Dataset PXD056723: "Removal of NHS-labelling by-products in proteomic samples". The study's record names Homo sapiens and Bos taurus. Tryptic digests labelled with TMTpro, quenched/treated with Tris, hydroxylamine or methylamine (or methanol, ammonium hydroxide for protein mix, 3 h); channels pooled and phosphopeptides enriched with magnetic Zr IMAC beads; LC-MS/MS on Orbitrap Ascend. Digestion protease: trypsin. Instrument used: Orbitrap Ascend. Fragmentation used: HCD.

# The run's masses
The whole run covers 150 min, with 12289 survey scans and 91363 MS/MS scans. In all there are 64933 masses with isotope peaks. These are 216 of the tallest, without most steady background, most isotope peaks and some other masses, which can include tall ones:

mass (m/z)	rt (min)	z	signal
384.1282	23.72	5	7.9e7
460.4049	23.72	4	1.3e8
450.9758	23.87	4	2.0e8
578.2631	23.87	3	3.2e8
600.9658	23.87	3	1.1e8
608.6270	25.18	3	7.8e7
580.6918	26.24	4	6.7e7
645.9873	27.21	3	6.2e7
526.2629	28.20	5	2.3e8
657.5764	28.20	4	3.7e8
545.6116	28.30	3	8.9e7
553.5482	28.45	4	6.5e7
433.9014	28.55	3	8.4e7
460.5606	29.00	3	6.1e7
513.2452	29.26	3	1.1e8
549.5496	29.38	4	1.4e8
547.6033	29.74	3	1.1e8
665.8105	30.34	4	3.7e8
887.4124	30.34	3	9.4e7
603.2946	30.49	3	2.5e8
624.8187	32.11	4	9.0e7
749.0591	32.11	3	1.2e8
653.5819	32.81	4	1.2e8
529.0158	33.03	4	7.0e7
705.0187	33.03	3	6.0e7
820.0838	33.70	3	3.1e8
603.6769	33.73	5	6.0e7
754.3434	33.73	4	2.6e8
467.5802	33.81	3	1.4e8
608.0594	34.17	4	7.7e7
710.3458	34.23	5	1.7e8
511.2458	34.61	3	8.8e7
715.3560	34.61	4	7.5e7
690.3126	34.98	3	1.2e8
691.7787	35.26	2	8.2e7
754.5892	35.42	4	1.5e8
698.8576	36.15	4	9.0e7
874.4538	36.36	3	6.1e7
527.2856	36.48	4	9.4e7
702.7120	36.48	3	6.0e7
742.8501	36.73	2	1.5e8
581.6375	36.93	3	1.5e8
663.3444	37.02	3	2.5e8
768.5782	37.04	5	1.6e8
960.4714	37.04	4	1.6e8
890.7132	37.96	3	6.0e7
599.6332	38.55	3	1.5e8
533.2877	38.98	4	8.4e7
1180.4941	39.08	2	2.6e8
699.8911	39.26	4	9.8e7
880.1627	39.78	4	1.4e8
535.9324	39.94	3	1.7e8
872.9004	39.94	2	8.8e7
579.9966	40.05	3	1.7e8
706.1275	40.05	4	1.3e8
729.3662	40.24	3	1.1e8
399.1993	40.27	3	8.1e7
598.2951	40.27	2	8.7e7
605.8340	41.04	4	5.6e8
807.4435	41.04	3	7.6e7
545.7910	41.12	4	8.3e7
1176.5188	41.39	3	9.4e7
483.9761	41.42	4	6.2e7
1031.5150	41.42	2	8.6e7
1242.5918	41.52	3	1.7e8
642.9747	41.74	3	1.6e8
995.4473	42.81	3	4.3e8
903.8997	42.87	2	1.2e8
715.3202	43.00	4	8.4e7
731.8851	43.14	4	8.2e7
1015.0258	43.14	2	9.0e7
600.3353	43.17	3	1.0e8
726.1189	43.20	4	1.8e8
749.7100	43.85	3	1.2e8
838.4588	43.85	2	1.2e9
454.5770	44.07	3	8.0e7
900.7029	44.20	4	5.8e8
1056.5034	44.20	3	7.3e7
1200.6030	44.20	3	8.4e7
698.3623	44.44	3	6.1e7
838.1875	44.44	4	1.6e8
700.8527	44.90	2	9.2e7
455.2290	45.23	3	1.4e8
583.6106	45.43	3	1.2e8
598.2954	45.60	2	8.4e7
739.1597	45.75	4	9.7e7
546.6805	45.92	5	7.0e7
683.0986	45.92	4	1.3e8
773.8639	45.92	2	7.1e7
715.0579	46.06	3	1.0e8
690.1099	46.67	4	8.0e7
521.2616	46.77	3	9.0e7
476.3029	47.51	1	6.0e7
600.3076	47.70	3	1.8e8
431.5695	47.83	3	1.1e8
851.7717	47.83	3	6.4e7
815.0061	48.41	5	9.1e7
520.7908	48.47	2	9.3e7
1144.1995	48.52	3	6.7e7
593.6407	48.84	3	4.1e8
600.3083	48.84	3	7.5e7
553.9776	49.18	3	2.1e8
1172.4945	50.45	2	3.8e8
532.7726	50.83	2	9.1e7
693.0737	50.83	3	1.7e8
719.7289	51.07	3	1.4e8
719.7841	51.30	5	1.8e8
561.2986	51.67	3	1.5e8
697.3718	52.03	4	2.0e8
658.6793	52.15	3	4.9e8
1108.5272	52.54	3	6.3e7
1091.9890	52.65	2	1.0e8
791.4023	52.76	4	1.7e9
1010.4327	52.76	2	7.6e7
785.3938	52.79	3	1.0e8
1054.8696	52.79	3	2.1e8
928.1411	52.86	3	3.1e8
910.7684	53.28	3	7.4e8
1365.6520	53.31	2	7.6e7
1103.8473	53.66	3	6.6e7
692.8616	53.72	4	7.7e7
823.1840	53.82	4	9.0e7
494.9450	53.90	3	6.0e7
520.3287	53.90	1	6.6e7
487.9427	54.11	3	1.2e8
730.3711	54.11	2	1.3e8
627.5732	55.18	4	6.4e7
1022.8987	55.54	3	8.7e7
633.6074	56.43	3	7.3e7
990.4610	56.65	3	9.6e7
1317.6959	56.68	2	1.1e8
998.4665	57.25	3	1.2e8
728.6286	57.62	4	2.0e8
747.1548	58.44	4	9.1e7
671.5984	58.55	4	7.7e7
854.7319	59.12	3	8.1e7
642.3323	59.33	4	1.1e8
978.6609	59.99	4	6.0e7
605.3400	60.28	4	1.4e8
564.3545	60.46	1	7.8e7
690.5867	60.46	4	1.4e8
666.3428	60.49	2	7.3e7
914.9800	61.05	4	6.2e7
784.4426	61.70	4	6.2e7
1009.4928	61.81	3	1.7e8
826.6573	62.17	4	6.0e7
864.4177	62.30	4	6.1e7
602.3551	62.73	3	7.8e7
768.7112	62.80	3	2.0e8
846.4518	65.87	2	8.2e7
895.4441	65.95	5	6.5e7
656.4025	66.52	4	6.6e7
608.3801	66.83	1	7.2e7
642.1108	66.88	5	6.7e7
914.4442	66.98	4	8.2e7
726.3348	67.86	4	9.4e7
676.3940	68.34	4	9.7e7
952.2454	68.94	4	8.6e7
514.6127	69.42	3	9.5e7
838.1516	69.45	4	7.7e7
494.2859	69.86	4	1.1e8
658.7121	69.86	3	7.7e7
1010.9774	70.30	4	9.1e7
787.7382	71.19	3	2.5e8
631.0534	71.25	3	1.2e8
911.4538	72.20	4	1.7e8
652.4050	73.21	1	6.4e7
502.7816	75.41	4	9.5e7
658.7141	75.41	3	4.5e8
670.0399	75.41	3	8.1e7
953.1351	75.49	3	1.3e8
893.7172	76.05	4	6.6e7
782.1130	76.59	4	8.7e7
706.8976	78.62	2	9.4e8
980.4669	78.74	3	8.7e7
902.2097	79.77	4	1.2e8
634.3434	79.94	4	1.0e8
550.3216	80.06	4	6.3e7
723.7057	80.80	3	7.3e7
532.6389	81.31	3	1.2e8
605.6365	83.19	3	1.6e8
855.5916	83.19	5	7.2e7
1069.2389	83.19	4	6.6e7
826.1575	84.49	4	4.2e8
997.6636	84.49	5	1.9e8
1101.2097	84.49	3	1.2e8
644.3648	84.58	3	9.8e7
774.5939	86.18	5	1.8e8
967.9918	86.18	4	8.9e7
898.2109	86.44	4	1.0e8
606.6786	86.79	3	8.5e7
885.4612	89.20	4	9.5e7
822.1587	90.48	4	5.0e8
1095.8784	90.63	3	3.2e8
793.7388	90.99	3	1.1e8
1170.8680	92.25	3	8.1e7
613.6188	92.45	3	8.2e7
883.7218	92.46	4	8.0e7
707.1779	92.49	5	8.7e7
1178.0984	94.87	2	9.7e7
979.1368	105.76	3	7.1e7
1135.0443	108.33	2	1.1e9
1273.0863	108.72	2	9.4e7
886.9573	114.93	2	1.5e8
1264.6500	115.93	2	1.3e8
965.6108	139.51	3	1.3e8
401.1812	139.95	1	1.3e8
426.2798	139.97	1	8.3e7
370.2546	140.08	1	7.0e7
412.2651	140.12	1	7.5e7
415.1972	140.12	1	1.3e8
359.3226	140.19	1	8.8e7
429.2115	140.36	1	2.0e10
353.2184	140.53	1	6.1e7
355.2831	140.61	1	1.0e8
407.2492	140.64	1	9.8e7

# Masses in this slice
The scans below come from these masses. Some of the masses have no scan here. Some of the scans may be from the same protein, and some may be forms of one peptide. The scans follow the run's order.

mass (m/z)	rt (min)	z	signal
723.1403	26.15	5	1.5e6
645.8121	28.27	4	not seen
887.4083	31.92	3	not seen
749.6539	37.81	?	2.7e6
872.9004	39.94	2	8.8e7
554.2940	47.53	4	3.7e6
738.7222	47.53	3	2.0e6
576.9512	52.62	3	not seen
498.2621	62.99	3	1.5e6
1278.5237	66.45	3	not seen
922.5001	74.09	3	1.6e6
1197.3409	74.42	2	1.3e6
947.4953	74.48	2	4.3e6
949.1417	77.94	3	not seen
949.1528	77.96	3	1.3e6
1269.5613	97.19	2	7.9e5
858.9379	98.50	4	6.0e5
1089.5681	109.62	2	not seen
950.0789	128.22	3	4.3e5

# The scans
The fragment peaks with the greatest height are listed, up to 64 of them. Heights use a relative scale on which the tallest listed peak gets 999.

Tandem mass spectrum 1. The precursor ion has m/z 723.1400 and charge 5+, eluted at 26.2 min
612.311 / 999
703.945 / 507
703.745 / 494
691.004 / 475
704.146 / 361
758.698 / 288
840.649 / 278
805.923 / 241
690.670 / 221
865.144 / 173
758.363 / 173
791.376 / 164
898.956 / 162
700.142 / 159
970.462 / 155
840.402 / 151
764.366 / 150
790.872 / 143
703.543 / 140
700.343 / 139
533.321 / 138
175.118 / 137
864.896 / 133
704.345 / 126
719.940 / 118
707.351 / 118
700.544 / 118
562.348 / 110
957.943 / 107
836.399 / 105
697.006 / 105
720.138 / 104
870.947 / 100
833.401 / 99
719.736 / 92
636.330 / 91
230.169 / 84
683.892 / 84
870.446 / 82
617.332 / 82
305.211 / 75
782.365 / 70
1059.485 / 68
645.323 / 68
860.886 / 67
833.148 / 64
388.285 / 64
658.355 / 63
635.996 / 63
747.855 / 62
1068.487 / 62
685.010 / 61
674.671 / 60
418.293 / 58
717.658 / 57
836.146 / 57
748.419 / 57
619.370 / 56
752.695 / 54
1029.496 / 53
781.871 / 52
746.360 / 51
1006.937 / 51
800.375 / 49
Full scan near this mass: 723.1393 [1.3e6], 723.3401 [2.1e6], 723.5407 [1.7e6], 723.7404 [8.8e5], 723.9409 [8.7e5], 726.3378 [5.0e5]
Peak identities: {"y1+": 175.118, "tag ion": 305.211, "b1+": 418.293, "b2+": 533.321, "b5++": 562.348, "y11++": 612.311, "y6+": 617.332, "b6++": 619.370, "b12+++": 645.323, "b7++": 683.892, "p-H3PO4^5": 703.543, "p-H3PO4^5 iso1": 703.745, "p-H3PO4^5 iso2": 703.945, "p-H3PO4^5 iso3": 704.146, "p-NH3^5": 719.736, "p-NH3^5 iso1": 719.940, "p-NH3^5 iso2": 720.138, "y15-H3PO4++": 790.872, "y15-H3PO4++ iso1": 791.376, "b9++": 805.923, "y8+": 833.401, "b10++": 870.446, "b10++ iso1": 870.947, "b11++": 898.956, "y9+": 970.462}
Peptide call: (tmtpro)-IDASK(tmtpro)NEEDEGHSNSS(ph)PRHSEAATAQR (strong)

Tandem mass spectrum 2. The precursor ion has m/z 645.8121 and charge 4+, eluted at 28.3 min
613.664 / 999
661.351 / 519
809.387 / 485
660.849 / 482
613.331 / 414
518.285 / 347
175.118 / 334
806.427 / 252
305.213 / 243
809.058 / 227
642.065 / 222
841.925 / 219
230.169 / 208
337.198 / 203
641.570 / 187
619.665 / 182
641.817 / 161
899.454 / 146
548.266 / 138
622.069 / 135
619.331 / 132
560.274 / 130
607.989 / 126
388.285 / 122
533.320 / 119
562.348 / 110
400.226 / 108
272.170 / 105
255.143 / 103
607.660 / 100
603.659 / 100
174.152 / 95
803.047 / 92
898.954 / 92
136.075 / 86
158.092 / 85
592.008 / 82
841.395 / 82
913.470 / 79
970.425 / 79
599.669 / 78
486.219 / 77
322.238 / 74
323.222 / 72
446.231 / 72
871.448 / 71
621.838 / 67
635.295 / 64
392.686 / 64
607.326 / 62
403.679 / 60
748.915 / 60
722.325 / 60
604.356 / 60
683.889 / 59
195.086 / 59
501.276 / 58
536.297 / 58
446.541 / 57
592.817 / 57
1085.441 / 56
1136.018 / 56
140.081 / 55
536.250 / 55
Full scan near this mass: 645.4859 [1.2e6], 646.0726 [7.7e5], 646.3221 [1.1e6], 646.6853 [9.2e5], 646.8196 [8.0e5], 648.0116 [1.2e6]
Against scan 1, the neutral mass is about 1031.44 Da lighter. The peaks in common include that scan's b2+, b5++, b7++, b11++ and y1+.
Peak identities: {"y1-NH3+": 158.092, "y1+": 175.118, "y2-NH3+": 255.143, "y2+": 272.170, "tag ion": 305.213, "y7++": 392.686, "y4+": 446.231, "b2+": 533.320, "y5+": 560.274, "b5++": 562.348, "b3+": 604.356, "p-NH3++++": 641.570, "p-NH3++++ iso1": 641.817, "p-NH3++++ iso2": 642.065, "b7++": 683.889, "y8+": 841.395, "b11++": 898.954, "b11++ iso1": 899.454, "y9+": 970.425, "y10+": 1085.441}
Peptide call: (tmtpro)-IDASK(tmtpro)NEEDEGHSNSSPR (strong)

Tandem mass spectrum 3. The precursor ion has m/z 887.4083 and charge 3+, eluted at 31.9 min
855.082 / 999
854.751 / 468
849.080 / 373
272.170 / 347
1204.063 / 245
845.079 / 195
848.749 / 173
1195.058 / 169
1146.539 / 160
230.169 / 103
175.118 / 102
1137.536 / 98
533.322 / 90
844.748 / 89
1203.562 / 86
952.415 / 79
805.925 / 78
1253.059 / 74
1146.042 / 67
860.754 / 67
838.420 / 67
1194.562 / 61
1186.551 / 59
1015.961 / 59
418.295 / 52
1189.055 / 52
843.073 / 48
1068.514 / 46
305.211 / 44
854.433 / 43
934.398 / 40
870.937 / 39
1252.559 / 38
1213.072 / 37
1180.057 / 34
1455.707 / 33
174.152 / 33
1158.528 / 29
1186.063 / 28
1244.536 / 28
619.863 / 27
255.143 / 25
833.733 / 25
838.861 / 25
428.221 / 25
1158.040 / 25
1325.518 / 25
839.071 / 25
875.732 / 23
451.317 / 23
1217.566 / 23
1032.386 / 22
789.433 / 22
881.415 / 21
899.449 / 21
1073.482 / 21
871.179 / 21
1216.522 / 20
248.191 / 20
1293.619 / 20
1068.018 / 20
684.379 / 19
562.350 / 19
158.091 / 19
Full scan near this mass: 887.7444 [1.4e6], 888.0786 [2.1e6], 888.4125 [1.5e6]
Against scan 2, this peptide measures about 79.98 Da heavier. The peaks in common include scan 2's b2+, b5++, y1+ and y2+.
Peak identities: {"y1-NH3+": 158.091, "y1+": 175.118, "y2-NH3+": 255.143, "y2+": 272.170, "tag ion": 305.211, "b1+": 418.295, "y4-H3PO4+": 428.221, "b2+": 533.322, "b5++": 562.350, "b9++": 805.925, "p-H3PO4+++": 854.751, "p-H3PO4+++ iso1": 855.082, "p-H2O+++": 881.415, "y9-H3PO4+": 952.415, "y9-H2O+": 1032.386, "b14++": 1068.018, "b14++ iso1": 1068.514, "b16-H3PO4++": 1146.042, "b16-H3PO4++ iso1": 1146.539, "y12-H3PO4+": 1325.518}
Peptide call: (tmtpro)-IDASK(tmtpro)NEEDEGHSNSS(ph)PR (moderate); or (tmtpro)-IDASK(tmtpro)NEEDEGHSNS(ph)SPR (very weak)

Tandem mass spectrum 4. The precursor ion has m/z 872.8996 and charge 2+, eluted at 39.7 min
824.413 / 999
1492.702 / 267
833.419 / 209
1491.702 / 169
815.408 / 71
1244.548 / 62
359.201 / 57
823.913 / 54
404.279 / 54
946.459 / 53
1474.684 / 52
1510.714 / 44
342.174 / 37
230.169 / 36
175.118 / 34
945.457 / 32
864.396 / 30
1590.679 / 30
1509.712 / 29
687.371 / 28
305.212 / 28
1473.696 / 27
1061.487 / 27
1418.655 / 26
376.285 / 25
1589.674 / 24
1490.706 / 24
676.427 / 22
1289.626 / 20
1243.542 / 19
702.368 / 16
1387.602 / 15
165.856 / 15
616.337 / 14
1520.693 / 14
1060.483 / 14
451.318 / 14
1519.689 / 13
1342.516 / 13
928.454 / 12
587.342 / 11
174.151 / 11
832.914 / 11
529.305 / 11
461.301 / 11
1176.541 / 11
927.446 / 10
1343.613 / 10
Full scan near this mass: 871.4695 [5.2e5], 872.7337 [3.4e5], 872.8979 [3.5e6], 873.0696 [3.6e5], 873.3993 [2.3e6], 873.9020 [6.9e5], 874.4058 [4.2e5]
Peak identities: {"y1+": 175.118, "tag ion": 305.212, "y3-NH3+": 342.174, "y3+": 359.201, "a1+": 376.285, "b1+": 404.279, "b2+": 461.301, "y5+": 529.305, "b4-H3PO4+": 587.342, "y6+": 616.337, "y7+": 687.371, "b5-H3PO4+": 702.368, "p-H3PO4++": 823.913, "y9-H2O+": 927.446, "y9-H2O+ iso1": 928.454, "y9+": 945.457, "y10+": 1060.483, "y13-H3PO4+": 1243.542}
Peptide call: (tmtpro)-VGGS(ph)DEEASGIPSR (very strong)

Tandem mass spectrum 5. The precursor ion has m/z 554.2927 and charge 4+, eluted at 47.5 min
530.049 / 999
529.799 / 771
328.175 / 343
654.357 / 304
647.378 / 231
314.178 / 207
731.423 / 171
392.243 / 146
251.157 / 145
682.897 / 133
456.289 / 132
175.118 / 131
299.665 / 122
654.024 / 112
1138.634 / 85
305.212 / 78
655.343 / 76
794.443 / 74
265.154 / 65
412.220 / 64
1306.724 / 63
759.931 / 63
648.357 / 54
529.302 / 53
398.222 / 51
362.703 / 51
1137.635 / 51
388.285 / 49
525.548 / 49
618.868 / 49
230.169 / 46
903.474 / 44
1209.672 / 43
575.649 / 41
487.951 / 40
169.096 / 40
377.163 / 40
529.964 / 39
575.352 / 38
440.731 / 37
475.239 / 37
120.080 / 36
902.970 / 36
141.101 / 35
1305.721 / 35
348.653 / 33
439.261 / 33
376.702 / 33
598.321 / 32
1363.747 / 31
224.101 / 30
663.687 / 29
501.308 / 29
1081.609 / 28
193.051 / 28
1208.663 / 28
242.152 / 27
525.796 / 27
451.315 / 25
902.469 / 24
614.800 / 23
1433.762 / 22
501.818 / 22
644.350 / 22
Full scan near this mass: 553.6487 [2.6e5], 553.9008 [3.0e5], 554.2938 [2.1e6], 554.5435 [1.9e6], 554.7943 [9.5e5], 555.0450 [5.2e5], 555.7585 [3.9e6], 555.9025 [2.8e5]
Peak identities: {"imm F": 120.080, "int PA-CO": 141.101, "int PA": 169.096, "y1+": 175.118, "b2++": 265.154, "b3-H3PO4++": 299.665, "tag ion": 305.212, "b4-H3PO4++": 328.175, "b3++": 348.653, "b5-H3PO4++": 376.702, "b4++": 377.163, "b1+": 392.243, "b6-H3PO4++": 412.220, "y4-NH3+": 439.261, "b7-H3PO4++": 440.731, "y4+": 456.289, "y11+++": 487.951, "a2+": 501.308, "y6++": 501.818, "b2+": 529.302, "p-H3PO4++++": 529.799, "p-H3PO4++++ iso1": 530.049, "y7++": 575.352, "b3-H3PO4+": 598.321, "b10-H3PO4++": 614.800, "y8++": 618.868, "y9++": 647.378, "b4-H3PO4+": 655.343, "y10++": 682.897, "y11++": 731.423, "y12++": 759.931, "y13-H3PO4++": 794.443}
Peptide call: (tmtpro)-SHS(ph)GPAGSFNK(tmtpro)PAIR (very strong)

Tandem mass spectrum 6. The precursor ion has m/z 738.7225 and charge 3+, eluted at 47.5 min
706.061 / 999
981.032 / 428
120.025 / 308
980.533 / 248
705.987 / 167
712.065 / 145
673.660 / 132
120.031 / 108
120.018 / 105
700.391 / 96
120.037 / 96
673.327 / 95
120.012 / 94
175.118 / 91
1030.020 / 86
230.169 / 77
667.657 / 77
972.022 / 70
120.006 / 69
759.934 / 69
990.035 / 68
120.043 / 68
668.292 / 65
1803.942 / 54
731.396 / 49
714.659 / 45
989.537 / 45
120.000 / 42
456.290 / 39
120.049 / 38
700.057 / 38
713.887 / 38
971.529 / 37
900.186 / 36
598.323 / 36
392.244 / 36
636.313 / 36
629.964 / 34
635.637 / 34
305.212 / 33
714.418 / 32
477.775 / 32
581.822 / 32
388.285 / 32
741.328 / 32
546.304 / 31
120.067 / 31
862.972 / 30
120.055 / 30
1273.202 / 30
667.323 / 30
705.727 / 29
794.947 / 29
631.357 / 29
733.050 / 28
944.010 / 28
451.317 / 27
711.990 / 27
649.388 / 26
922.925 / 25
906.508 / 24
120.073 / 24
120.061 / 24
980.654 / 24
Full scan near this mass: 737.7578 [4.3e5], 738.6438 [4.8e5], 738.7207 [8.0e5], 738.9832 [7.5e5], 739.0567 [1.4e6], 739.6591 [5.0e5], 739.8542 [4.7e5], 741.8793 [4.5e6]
Same neutral mass as scan 5, in a different charge state and at about the same time. The peaks in common include scan 5's b1+, y1+, y4+ and y12++.
Peak identities: {"y1+": 175.118, "tag ion": 305.212, "b1+": 392.244, "y4+": 456.290, "b3-H3PO4+": 598.323, "p-H3PO4+++": 706.061, "p-NH3+++": 733.050, "y12++": 759.934, "y14-H3PO4++": 862.972, "b14-H3PO4++": 971.529}
Peptide call: (tmtpro)-SHS(ph)GPAGSFNK(tmtpro)PAIR (moderate); or (tmtpro)-SHSGPAGS(ph)FNK(tmtpro)PAIR (very weak)

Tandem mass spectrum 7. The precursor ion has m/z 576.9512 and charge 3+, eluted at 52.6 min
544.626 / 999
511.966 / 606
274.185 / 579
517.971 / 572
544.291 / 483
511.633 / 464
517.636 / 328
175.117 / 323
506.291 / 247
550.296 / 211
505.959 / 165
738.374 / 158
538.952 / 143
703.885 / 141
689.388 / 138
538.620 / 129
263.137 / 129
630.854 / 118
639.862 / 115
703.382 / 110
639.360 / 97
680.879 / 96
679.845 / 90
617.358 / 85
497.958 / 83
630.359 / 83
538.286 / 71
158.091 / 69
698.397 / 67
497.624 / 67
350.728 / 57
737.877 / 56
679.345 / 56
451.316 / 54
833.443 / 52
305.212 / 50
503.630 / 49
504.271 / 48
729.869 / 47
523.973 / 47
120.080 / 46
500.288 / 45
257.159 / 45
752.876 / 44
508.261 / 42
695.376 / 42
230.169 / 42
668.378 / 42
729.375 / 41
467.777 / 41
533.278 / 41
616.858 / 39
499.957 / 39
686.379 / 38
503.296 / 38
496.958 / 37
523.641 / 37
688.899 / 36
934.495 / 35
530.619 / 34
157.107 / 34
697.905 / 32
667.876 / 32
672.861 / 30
Peak identities: {"imm F": 120.080, "y1-H2O+": 157.107, "y1-NH3+": 158.091, "y1+": 175.117, "y2-NH3+": 257.159, "y2+": 274.185, "tag ion": 305.212, "b3-H3PO4++": 350.728, "y4+": 504.271, "p-H3PO4+++": 544.291, "y5+": 617.358, "b8-H3PO4++": 679.345, "b8-H3PO4++ iso1": 679.845, "y6-H3PO4+": 686.379, "y7-H3PO4+": 833.443}
Peptide call: (tmtpro)-RRT(ph)FS(ph)LTEVR (strong); or (tmtpro)-RRT(ph)FSLT(ph)EVR (very weak)

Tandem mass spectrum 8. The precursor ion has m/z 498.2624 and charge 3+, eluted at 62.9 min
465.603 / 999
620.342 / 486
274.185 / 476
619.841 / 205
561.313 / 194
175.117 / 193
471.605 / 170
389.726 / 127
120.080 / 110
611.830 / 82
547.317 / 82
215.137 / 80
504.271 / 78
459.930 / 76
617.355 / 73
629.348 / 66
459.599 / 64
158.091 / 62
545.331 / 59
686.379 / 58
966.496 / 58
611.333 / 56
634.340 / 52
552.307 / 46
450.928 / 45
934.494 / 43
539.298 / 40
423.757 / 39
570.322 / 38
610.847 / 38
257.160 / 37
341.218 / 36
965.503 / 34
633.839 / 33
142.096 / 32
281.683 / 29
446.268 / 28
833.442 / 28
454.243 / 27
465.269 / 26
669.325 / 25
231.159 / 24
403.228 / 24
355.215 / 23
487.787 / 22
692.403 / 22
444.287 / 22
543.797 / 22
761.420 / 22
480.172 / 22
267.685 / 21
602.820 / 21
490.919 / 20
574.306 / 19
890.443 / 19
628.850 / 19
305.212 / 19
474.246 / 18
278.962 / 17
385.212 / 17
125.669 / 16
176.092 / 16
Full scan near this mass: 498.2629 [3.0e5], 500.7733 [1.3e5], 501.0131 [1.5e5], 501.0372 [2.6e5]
Compared with scan 7, the neutral mass is about 236.07 Da lighter. Recurring here: that scan's y1+, y2+, y4+ and y5+.
Peak identities: {"imm F": 120.080, "y1-NH3+": 158.091, "y1+": 175.117, "int LT": 215.137, "b1++": 231.159, "y2-NH3+": 257.160, "y2+": 274.185, "b2++": 281.683, "tag ion": 305.212, "b3++": 355.215, "y3-H2O+": 385.212, "b4-H3PO4++": 389.726, "y3+": 403.228, "b5-H3PO4++": 446.268, "p-H3PO4+++": 465.603, "y4+": 504.271, "b2-NH3+": 545.331, "b7-H3PO4++": 561.313, "b8-H3PO4++": 610.847, "y5+": 617.355, "y6-H3PO4+": 686.379, "b3-NH3+": 692.403, "y7-H3PO4+": 833.442, "y8-H3PO4+": 934.494}
Peptide call: (tmtpro)-RTFS(ph)LTEVR (very strong)

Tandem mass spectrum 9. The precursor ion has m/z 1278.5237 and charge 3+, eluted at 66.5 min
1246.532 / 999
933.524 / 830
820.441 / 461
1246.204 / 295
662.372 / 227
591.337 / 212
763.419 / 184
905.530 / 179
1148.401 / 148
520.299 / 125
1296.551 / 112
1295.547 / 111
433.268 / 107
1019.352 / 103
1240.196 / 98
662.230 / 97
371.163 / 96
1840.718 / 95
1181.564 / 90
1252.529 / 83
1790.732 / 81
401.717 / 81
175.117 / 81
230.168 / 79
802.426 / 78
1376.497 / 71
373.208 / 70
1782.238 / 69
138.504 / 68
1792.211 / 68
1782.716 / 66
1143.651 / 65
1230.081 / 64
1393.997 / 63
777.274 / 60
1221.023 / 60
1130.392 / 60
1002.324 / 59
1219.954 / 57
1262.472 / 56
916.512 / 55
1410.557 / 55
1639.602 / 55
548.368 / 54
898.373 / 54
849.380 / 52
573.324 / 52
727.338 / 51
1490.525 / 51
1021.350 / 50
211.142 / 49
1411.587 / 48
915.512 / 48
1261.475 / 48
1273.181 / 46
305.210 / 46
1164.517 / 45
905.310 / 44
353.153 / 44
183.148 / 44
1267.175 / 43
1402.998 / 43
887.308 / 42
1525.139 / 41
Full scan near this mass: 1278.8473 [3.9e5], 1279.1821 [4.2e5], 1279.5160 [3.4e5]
Peak identities: {"int IP-CO": 183.148, "int IP": 211.142, "tag ion": 305.210, "y3-H2O+": 353.153, "y3+": 371.163, "b2+": 433.268, "b3+": 520.299, "b4-H2O+": 573.324, "b4+": 591.337, "y5+": 662.230, "b5+": 662.372, "b6+": 763.419, "b7-H2O+": 802.426, "b7+": 820.441, "y7-H2O+": 887.308, "y7+": 905.310, "a8+": 905.530, "b8-H2O+": 915.512, "b8-H2O+ iso1": 916.512, "b8+": 933.524, "y8-NH3+": 1002.324, "y8+": 1019.352, "y9-H2O+": 1130.392, "b10+": 1143.651, "y9+": 1148.401, "y10+": 1261.475, "y10+ iso1": 1262.472, "y11+": 1376.497, "y12+": 1490.525, "b30-NH3++": 1792.211}
Peptide call: (tmtpro)-GASAATGIPLES(ph)DEDSNDNDNDIENENC(cam)MHTN (weak); or (tmtpro)-GASAATGIPLESDEDS(ph)NDNDNDIENENC(cam)MHTN (very weak)

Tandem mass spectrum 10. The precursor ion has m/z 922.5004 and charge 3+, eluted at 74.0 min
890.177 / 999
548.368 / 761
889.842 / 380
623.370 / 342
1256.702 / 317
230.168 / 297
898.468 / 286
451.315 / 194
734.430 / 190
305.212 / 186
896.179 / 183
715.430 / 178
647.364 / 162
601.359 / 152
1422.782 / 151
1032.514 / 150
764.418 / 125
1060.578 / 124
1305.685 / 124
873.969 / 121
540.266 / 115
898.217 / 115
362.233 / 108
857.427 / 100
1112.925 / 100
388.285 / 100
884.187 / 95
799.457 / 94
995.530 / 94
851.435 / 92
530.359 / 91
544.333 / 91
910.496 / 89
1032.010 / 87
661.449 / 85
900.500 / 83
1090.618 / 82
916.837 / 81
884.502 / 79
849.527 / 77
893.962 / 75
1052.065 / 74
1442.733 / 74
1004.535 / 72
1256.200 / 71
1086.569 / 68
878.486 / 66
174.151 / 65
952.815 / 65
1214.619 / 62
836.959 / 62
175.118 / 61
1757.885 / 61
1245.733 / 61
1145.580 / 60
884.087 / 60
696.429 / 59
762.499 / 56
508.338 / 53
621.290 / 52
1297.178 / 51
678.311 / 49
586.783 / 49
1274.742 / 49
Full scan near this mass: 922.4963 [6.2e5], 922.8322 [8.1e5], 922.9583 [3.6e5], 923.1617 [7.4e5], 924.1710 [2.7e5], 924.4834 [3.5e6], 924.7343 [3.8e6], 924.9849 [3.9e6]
Peak identities: {"tag ion": 305.212, "b1+": 362.233, "y1+": 451.315, "y2-H2O+": 530.359, "y2+": 548.368, "b7-H3PO4++": 623.370, "b4+": 647.364, "y3+": 661.449, "y4+": 762.499, "y5+": 849.527, "p-H3PO4+++": 889.842, "p-H3PO4+++ iso1": 890.177, "b16-H3PO4++": 1060.578, "y16-NH3++": 1145.580, "b7-H3PO4+": 1245.733, "y11+": 1422.782}
Peptide call: (tmtpro)-GPSTPK(tmtpro)S(ph)PGASNFSTLPK(tmtpro) (strong)

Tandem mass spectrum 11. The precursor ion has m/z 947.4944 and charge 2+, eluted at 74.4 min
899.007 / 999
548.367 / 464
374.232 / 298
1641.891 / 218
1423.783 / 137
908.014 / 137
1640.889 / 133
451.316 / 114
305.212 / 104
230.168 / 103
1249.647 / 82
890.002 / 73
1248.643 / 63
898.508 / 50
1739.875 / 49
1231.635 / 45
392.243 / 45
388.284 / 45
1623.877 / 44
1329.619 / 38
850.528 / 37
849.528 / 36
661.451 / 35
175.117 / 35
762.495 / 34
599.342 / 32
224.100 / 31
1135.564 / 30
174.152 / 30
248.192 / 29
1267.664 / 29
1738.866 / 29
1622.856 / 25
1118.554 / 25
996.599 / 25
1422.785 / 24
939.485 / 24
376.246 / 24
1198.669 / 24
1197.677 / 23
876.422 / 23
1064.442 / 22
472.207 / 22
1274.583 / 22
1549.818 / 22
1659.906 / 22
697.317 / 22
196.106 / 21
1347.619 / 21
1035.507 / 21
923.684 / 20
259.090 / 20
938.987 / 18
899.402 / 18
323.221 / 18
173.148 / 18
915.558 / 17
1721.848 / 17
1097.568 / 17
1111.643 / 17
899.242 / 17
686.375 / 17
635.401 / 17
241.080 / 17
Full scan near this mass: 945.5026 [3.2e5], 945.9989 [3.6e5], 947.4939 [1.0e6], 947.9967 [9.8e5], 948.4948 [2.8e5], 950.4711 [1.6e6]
Relative to scan 10, the neutral mass is about 871.51 Da lighter. The peaks in common include scan 10's y1+, y2+, y3+, y4+, y5+ and y11+.
Peak identities: {"tag ion": 305.212, "y1+": 451.316, "b1+": 472.207, "y2+": 548.367, "y8++": 599.342, "y3+": 661.451, "b5-H3PO4+": 686.375, "b4+": 697.317, "y4+": 762.495, "y5+": 849.528, "y5+ iso1": 850.528, "p-H3PO4++": 898.508, "p-NH3++": 938.987, "p-NH3++ iso1": 939.485, "y6+": 996.599, "b9-H3PO4+": 1135.564, "y8+": 1197.677, "b10-H3PO4+": 1248.643, "b10-H3PO4+ iso1": 1249.647, "y11+": 1422.785}
Peptide call: (tmtpro)-S(ph)PGASNFSTLPK(tmtpro) (very strong)

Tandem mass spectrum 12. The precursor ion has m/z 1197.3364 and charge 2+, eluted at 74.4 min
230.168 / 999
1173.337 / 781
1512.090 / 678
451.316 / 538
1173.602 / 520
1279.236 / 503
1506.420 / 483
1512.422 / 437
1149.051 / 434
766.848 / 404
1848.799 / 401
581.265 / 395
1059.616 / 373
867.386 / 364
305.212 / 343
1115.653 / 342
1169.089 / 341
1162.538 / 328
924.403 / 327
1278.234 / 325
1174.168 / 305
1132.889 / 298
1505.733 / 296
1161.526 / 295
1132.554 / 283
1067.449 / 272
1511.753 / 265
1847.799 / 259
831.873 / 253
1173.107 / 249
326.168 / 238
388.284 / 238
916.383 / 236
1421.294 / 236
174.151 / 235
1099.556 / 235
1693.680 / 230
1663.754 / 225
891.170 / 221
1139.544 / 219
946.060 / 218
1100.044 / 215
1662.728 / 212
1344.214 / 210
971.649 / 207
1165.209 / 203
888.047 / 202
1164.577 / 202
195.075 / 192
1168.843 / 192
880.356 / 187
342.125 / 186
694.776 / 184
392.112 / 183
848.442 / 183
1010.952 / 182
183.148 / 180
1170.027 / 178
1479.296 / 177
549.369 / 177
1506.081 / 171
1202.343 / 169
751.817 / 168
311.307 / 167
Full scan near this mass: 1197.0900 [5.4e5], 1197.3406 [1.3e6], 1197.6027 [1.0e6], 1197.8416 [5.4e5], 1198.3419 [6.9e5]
Peak identities: none made
Peptide call: unknown

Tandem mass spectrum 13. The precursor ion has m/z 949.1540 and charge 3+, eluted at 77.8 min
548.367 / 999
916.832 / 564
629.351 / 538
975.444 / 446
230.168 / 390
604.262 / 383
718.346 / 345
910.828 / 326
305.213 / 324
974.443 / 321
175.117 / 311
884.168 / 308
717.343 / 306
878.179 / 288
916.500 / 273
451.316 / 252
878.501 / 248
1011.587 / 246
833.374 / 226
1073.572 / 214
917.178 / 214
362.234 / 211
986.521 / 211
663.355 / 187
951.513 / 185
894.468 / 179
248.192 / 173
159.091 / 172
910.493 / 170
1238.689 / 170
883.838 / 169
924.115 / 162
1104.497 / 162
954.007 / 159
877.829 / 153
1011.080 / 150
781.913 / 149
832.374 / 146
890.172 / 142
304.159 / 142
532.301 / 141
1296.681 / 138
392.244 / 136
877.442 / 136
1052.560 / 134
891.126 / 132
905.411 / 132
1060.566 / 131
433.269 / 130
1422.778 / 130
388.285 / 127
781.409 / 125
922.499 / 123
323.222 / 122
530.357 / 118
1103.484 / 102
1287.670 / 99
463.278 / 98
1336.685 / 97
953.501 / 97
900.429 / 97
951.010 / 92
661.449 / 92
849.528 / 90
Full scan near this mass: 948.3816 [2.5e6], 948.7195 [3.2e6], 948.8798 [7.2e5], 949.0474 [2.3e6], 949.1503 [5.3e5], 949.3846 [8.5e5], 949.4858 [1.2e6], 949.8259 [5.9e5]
Against scan 10, the neutral mass is about 79.96 Da heavier. Recurring here: that scan's b1+, y1+, y2+, y3+, y5+ and y11+.
Peak identities: {"tag ion": 305.213, "b1+": 362.234, "y1+": 451.316, "y2-H2O+": 530.357, "y2+": 548.367, "b4-H3PO4+": 629.351, "y3+": 661.449, "b7-H3PO4++": 663.355, "y5+": 849.528, "p-H3PO4+++": 916.500, "p-H3PO4+++ iso1": 916.832, "y14-H3PO4++": 1011.080, "y14-H3PO4++ iso1": 1011.587, "y11+": 1422.778}
Peptide call: (tmtpro)-GPST(ph)PK(tmtpro)S(ph)PGASNFSTLPK(tmtpro) (moderate); or (tmtpro)-GPS(ph)TPK(tmtpro)S(ph)PGASNFSTLPK(tmtpro) (very weak)

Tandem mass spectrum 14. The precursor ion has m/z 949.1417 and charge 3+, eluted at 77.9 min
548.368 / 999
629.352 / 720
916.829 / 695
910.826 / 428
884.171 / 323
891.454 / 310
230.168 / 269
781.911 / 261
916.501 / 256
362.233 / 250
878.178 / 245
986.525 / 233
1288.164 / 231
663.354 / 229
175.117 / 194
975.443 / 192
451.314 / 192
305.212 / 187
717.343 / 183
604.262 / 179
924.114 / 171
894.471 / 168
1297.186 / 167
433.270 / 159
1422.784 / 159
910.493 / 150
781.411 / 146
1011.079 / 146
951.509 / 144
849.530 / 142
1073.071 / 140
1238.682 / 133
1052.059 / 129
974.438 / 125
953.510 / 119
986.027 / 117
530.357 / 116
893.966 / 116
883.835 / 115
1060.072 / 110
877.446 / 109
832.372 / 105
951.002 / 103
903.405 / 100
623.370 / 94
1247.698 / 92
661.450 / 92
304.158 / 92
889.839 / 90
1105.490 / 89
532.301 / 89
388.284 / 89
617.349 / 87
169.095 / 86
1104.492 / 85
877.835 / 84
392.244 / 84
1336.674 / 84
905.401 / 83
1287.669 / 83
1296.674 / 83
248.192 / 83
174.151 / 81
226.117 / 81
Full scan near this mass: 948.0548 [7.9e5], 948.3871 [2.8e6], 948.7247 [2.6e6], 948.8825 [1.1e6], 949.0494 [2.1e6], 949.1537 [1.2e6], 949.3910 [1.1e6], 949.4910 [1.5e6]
Relative to scan 10, the neutral mass is about 79.92 Da heavier. Shared peaks include that scan's b1+, y1+, y2+, y3+, y5+ and y11+.
Peak identities: {"int PGA": 226.117, "tag ion": 305.212, "b1+": 362.233, "y1+": 451.314, "y2-H2O+": 530.357, "y2+": 548.368, "b4-H3PO4+": 629.352, "y3+": 661.450, "b7-H3PO4++": 663.354, "y5+": 849.530, "p-H3PO4+++": 916.501, "p-H3PO4+++ iso1": 916.829, "y14-H3PO4++": 1011.079, "y14++": 1060.072, "b6-H2O+": 1238.682, "y11+": 1422.784}
Peptide call: (tmtpro)-GPST(ph)PK(tmtpro)S(ph)PGASNFSTLPK(tmtpro) (moderate); or (tmtpro)-GPS(ph)TPK(tmtpro)S(ph)PGASNFSTLPK(tmtpro) (very weak)

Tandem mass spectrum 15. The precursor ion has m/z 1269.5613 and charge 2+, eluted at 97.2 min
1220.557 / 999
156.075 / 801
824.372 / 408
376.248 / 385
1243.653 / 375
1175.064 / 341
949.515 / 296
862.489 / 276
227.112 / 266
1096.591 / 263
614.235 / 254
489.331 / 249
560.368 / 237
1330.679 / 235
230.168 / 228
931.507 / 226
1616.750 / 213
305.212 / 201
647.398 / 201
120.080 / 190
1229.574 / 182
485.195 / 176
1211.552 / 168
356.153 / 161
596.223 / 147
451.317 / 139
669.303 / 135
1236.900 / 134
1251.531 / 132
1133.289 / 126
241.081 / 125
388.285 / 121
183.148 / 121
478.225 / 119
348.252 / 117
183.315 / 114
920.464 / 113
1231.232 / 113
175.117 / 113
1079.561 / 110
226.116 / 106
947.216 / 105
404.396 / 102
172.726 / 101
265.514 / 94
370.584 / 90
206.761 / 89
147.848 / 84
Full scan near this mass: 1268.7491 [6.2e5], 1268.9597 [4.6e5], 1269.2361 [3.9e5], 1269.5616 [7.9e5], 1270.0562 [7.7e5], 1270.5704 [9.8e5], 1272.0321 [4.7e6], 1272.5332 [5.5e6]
Peak identities: {"imm F": 120.080, "y1+": 156.075, "y2+": 227.112, "tag ion": 305.212, "a1+": 348.252, "y3+": 356.153, "b1+": 376.248, "y4+": 485.195, "b2+": 489.331, "b3+": 560.368, "y5-H2O+": 596.223, "y5+": 614.235, "b4+": 647.398, "int PIEEEA": 669.303, "y7+": 824.372, "b6+": 862.489, "b7-H2O+": 931.507, "b7+": 949.515, "b8-NH3+": 1079.561, "b8+": 1096.591, "p-H3PO4++": 1220.557, "b9+": 1243.653, "b10+": 1330.679, "b13-H3PO4+": 1616.750}
Peptide call: (tmtpro)-ALASNTSFFSGC(cam)S(ph)PIEEEAH (very strong)

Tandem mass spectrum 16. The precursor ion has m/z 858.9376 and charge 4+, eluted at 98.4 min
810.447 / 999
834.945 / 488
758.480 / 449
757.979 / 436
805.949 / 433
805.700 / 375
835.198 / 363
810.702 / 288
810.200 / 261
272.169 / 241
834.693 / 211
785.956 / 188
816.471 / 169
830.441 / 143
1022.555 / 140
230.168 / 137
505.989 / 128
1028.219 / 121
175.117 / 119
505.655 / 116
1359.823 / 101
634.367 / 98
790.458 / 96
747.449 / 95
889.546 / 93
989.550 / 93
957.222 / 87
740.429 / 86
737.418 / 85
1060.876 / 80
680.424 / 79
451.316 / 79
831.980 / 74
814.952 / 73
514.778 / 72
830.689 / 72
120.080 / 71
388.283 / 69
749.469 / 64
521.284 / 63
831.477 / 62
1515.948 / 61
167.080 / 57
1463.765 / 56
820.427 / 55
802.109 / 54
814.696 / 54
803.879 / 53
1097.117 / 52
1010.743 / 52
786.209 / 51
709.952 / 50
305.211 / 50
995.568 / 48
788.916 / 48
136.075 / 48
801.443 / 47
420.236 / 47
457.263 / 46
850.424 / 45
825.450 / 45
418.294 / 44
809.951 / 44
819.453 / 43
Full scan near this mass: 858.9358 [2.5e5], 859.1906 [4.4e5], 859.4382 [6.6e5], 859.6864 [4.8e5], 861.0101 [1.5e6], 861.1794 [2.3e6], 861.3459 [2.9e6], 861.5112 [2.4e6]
Peak identities: {"imm F": 120.080, "imm Y": 136.075, "y1+": 175.117, "tag ion": 305.211, "b1+": 420.236, "y8+++": 505.655, "y8+++ iso1": 505.989, "b2+": 521.284, "b3+": 634.367, "b4+": 747.449, "y8-NH3++": 749.469, "y8++": 757.979, "y8++ iso1": 758.480, "b5-H3PO4+": 816.471}
Peptide call: (tmtpro)-DTLLS(ph)PDS(ph)SFEYVPPK(tmtpro)PK(tmtpro)PSR (very weak); or (tmtpro)-DTLLS(ph)PDSS(ph)FEYVPPK(tmtpro)PK(tmtpro)PSR (very weak); or (tmtpro)-DTLLS(ph)PDSSFEY(ph)VPPK(tmtpro)PK(tmtpro)PSR (very weak)

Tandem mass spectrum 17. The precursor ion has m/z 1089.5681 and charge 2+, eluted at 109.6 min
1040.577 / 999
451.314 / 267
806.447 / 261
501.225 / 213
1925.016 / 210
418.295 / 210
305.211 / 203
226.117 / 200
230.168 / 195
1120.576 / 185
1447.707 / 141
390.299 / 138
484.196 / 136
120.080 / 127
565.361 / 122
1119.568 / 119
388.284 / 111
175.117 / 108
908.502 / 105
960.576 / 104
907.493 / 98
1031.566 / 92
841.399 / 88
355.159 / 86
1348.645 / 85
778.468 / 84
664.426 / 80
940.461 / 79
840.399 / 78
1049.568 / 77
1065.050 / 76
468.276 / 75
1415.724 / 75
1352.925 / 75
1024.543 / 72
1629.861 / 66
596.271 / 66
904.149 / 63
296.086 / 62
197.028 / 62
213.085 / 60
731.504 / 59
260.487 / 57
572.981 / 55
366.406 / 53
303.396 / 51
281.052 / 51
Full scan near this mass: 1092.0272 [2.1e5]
Peak identities: {"imm F": 120.080, "tag ion": 305.211, "a1+": 390.299, "b1+": 418.295, "y1+": 451.314, "b2+": 565.361, "b3+": 664.426, "b5+": 778.468, "y4+": 806.447, "y5+": 907.493, "y5+ iso1": 908.502, "b7-H3PO4+": 960.576, "y7+": 1119.568, "y7+ iso1": 1120.576, "y11-H3PO4+": 1415.724}
Peptide call: (tmtpro)-IFVGGLS(ph)PDTPEEK(tmtpro) at M+1 (very strong)

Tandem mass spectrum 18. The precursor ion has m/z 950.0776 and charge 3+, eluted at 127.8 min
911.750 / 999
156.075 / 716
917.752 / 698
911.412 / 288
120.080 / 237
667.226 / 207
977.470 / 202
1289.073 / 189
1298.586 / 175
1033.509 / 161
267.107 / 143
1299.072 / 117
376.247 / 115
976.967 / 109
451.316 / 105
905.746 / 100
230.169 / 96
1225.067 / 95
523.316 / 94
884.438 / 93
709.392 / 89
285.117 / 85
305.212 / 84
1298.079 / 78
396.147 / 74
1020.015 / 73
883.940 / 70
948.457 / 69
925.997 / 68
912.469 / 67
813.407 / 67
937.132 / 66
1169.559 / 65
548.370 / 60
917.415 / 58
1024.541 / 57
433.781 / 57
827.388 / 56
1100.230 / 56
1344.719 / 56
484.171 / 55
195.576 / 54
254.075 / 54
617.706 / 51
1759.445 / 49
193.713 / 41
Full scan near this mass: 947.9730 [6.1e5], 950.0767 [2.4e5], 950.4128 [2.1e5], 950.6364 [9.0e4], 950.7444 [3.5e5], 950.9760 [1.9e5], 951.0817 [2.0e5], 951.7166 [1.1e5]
Peak identities: {"imm F": 120.080, "y1+": 156.075, "y2-H2O+": 267.107, "y2+": 285.117, "tag ion": 305.212, "b1+": 376.247, "y3-H2O+": 396.147, "b2+": 523.316, "b3+": 709.392, "b12++": 827.388, "b13++": 883.940, "b13++ iso1": 884.438, "p-H3PO4+++": 917.415, "b14++": 948.457, "b15++": 976.967, "b15++ iso1": 977.470, "b6+": 1024.541, "b16++": 1033.509, "b21-H3PO4++": 1298.079, "b21-H3PO4++ iso1": 1298.586}
Peptide call: (tmtpro)-AFWMAIGGDRDEIEGLSS(ph)DEEH (weak); or (tmtpro)-AFWMAIGGDRDEIEGLS(ph)SDEEH (weak)

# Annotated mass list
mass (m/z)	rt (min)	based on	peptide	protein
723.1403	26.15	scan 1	(tmtpro)-IDASK(tmtpro)NEEDEGHSNSS(ph)PRHSEAATAQR	HNRNPD
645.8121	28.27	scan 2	(tmtpro)-IDASK(tmtpro)NEEDEGHSNSSPR	HNRNPD
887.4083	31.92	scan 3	(tmtpro)-IDASK(tmtpro)NEEDEGHSNSS(ph)PR (site uncertain)	HNRNPD
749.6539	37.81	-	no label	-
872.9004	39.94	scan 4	(tmtpro)-VGGS(ph)DEEASGIPSR	PPAN
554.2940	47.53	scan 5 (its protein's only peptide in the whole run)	(tmtpro)-SHS(ph)GPAGSFNK(tmtpro)PAIR	ERRFI1 (rests on one peptide)
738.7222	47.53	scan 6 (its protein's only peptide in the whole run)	(tmtpro)-SHS(ph)GPAGSFNK(tmtpro)PAIR (site uncertain)	ERRFI1 (rests on one peptide)
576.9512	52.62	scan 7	(tmtpro)-RRT(ph)FS(ph)LTEVR (site uncertain)	KIF4A
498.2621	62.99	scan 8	(tmtpro)-RTFS(ph)LTEVR	KIF4A
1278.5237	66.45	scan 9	(tmtpro)-GASAATGIPLES(ph)DEDSNDNDNDIENENC(cam)MHTN (site uncertain)	USP15
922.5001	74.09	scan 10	(tmtpro)-GPSTPK(tmtpro)S(ph)PGASNFSTLPK(tmtpro)	USP15
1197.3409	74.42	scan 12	no label	-
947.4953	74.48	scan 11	(tmtpro)-S(ph)PGASNFSTLPK(tmtpro)	USP15
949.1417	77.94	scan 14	(tmtpro)-GPST(ph)PK(tmtpro)S(ph)PGASNFSTLPK(tmtpro) (site uncertain)	USP15
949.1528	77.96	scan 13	(tmtpro)-GPST(ph)PK(tmtpro)S(ph)PGASNFSTLPK(tmtpro) (site uncertain)	USP15
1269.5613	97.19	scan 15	(tmtpro)-ALASNTSFFSGC(cam)S(ph)PIEEEAH	KIF4A (or a close relative)
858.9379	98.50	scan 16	(tmtpro)-DTLLS(ph)PDS(ph)SFEYVPPK(tmtpro)PK(tmtpro)PSR (site uncertain)	KIF4A
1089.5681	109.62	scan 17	(tmtpro)-IFVGGLS(ph)PDTPEEK(tmtpro) at M+1	HNRNPD
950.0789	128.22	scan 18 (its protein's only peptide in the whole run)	(tmtpro)-AFWMAIGGDRDEIEGLSS(ph)DEEH (site uncertain)	AAGAB (rests on one peptide)

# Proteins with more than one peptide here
- Scans 1, 2, 3 and 17: 3 peptides of Heterogeneous nuclear ribonucleoprotein D0 (HNRNPD, Q14103). These scans cover residues 68-94 and 184-197 of its 355 residues.
- Scans 7, 8, 15 and 16: 4 peptides of Chromosome-associated kinesin KIF4A (KIF4A, O95239). These scans cover residues 797-806, 1009-1029 and 1213-1232 of its 1232 residues. 1 of the peptides could also come from a close relative.
- Scans 9, 10, 11, 13 and 14: 3 peptides of Ubiquitin carboxyl-terminal hydrolase 15 (USP15, Q9Y4E8). These scans cover residues 223-240 and 950-981 of its 981 residues.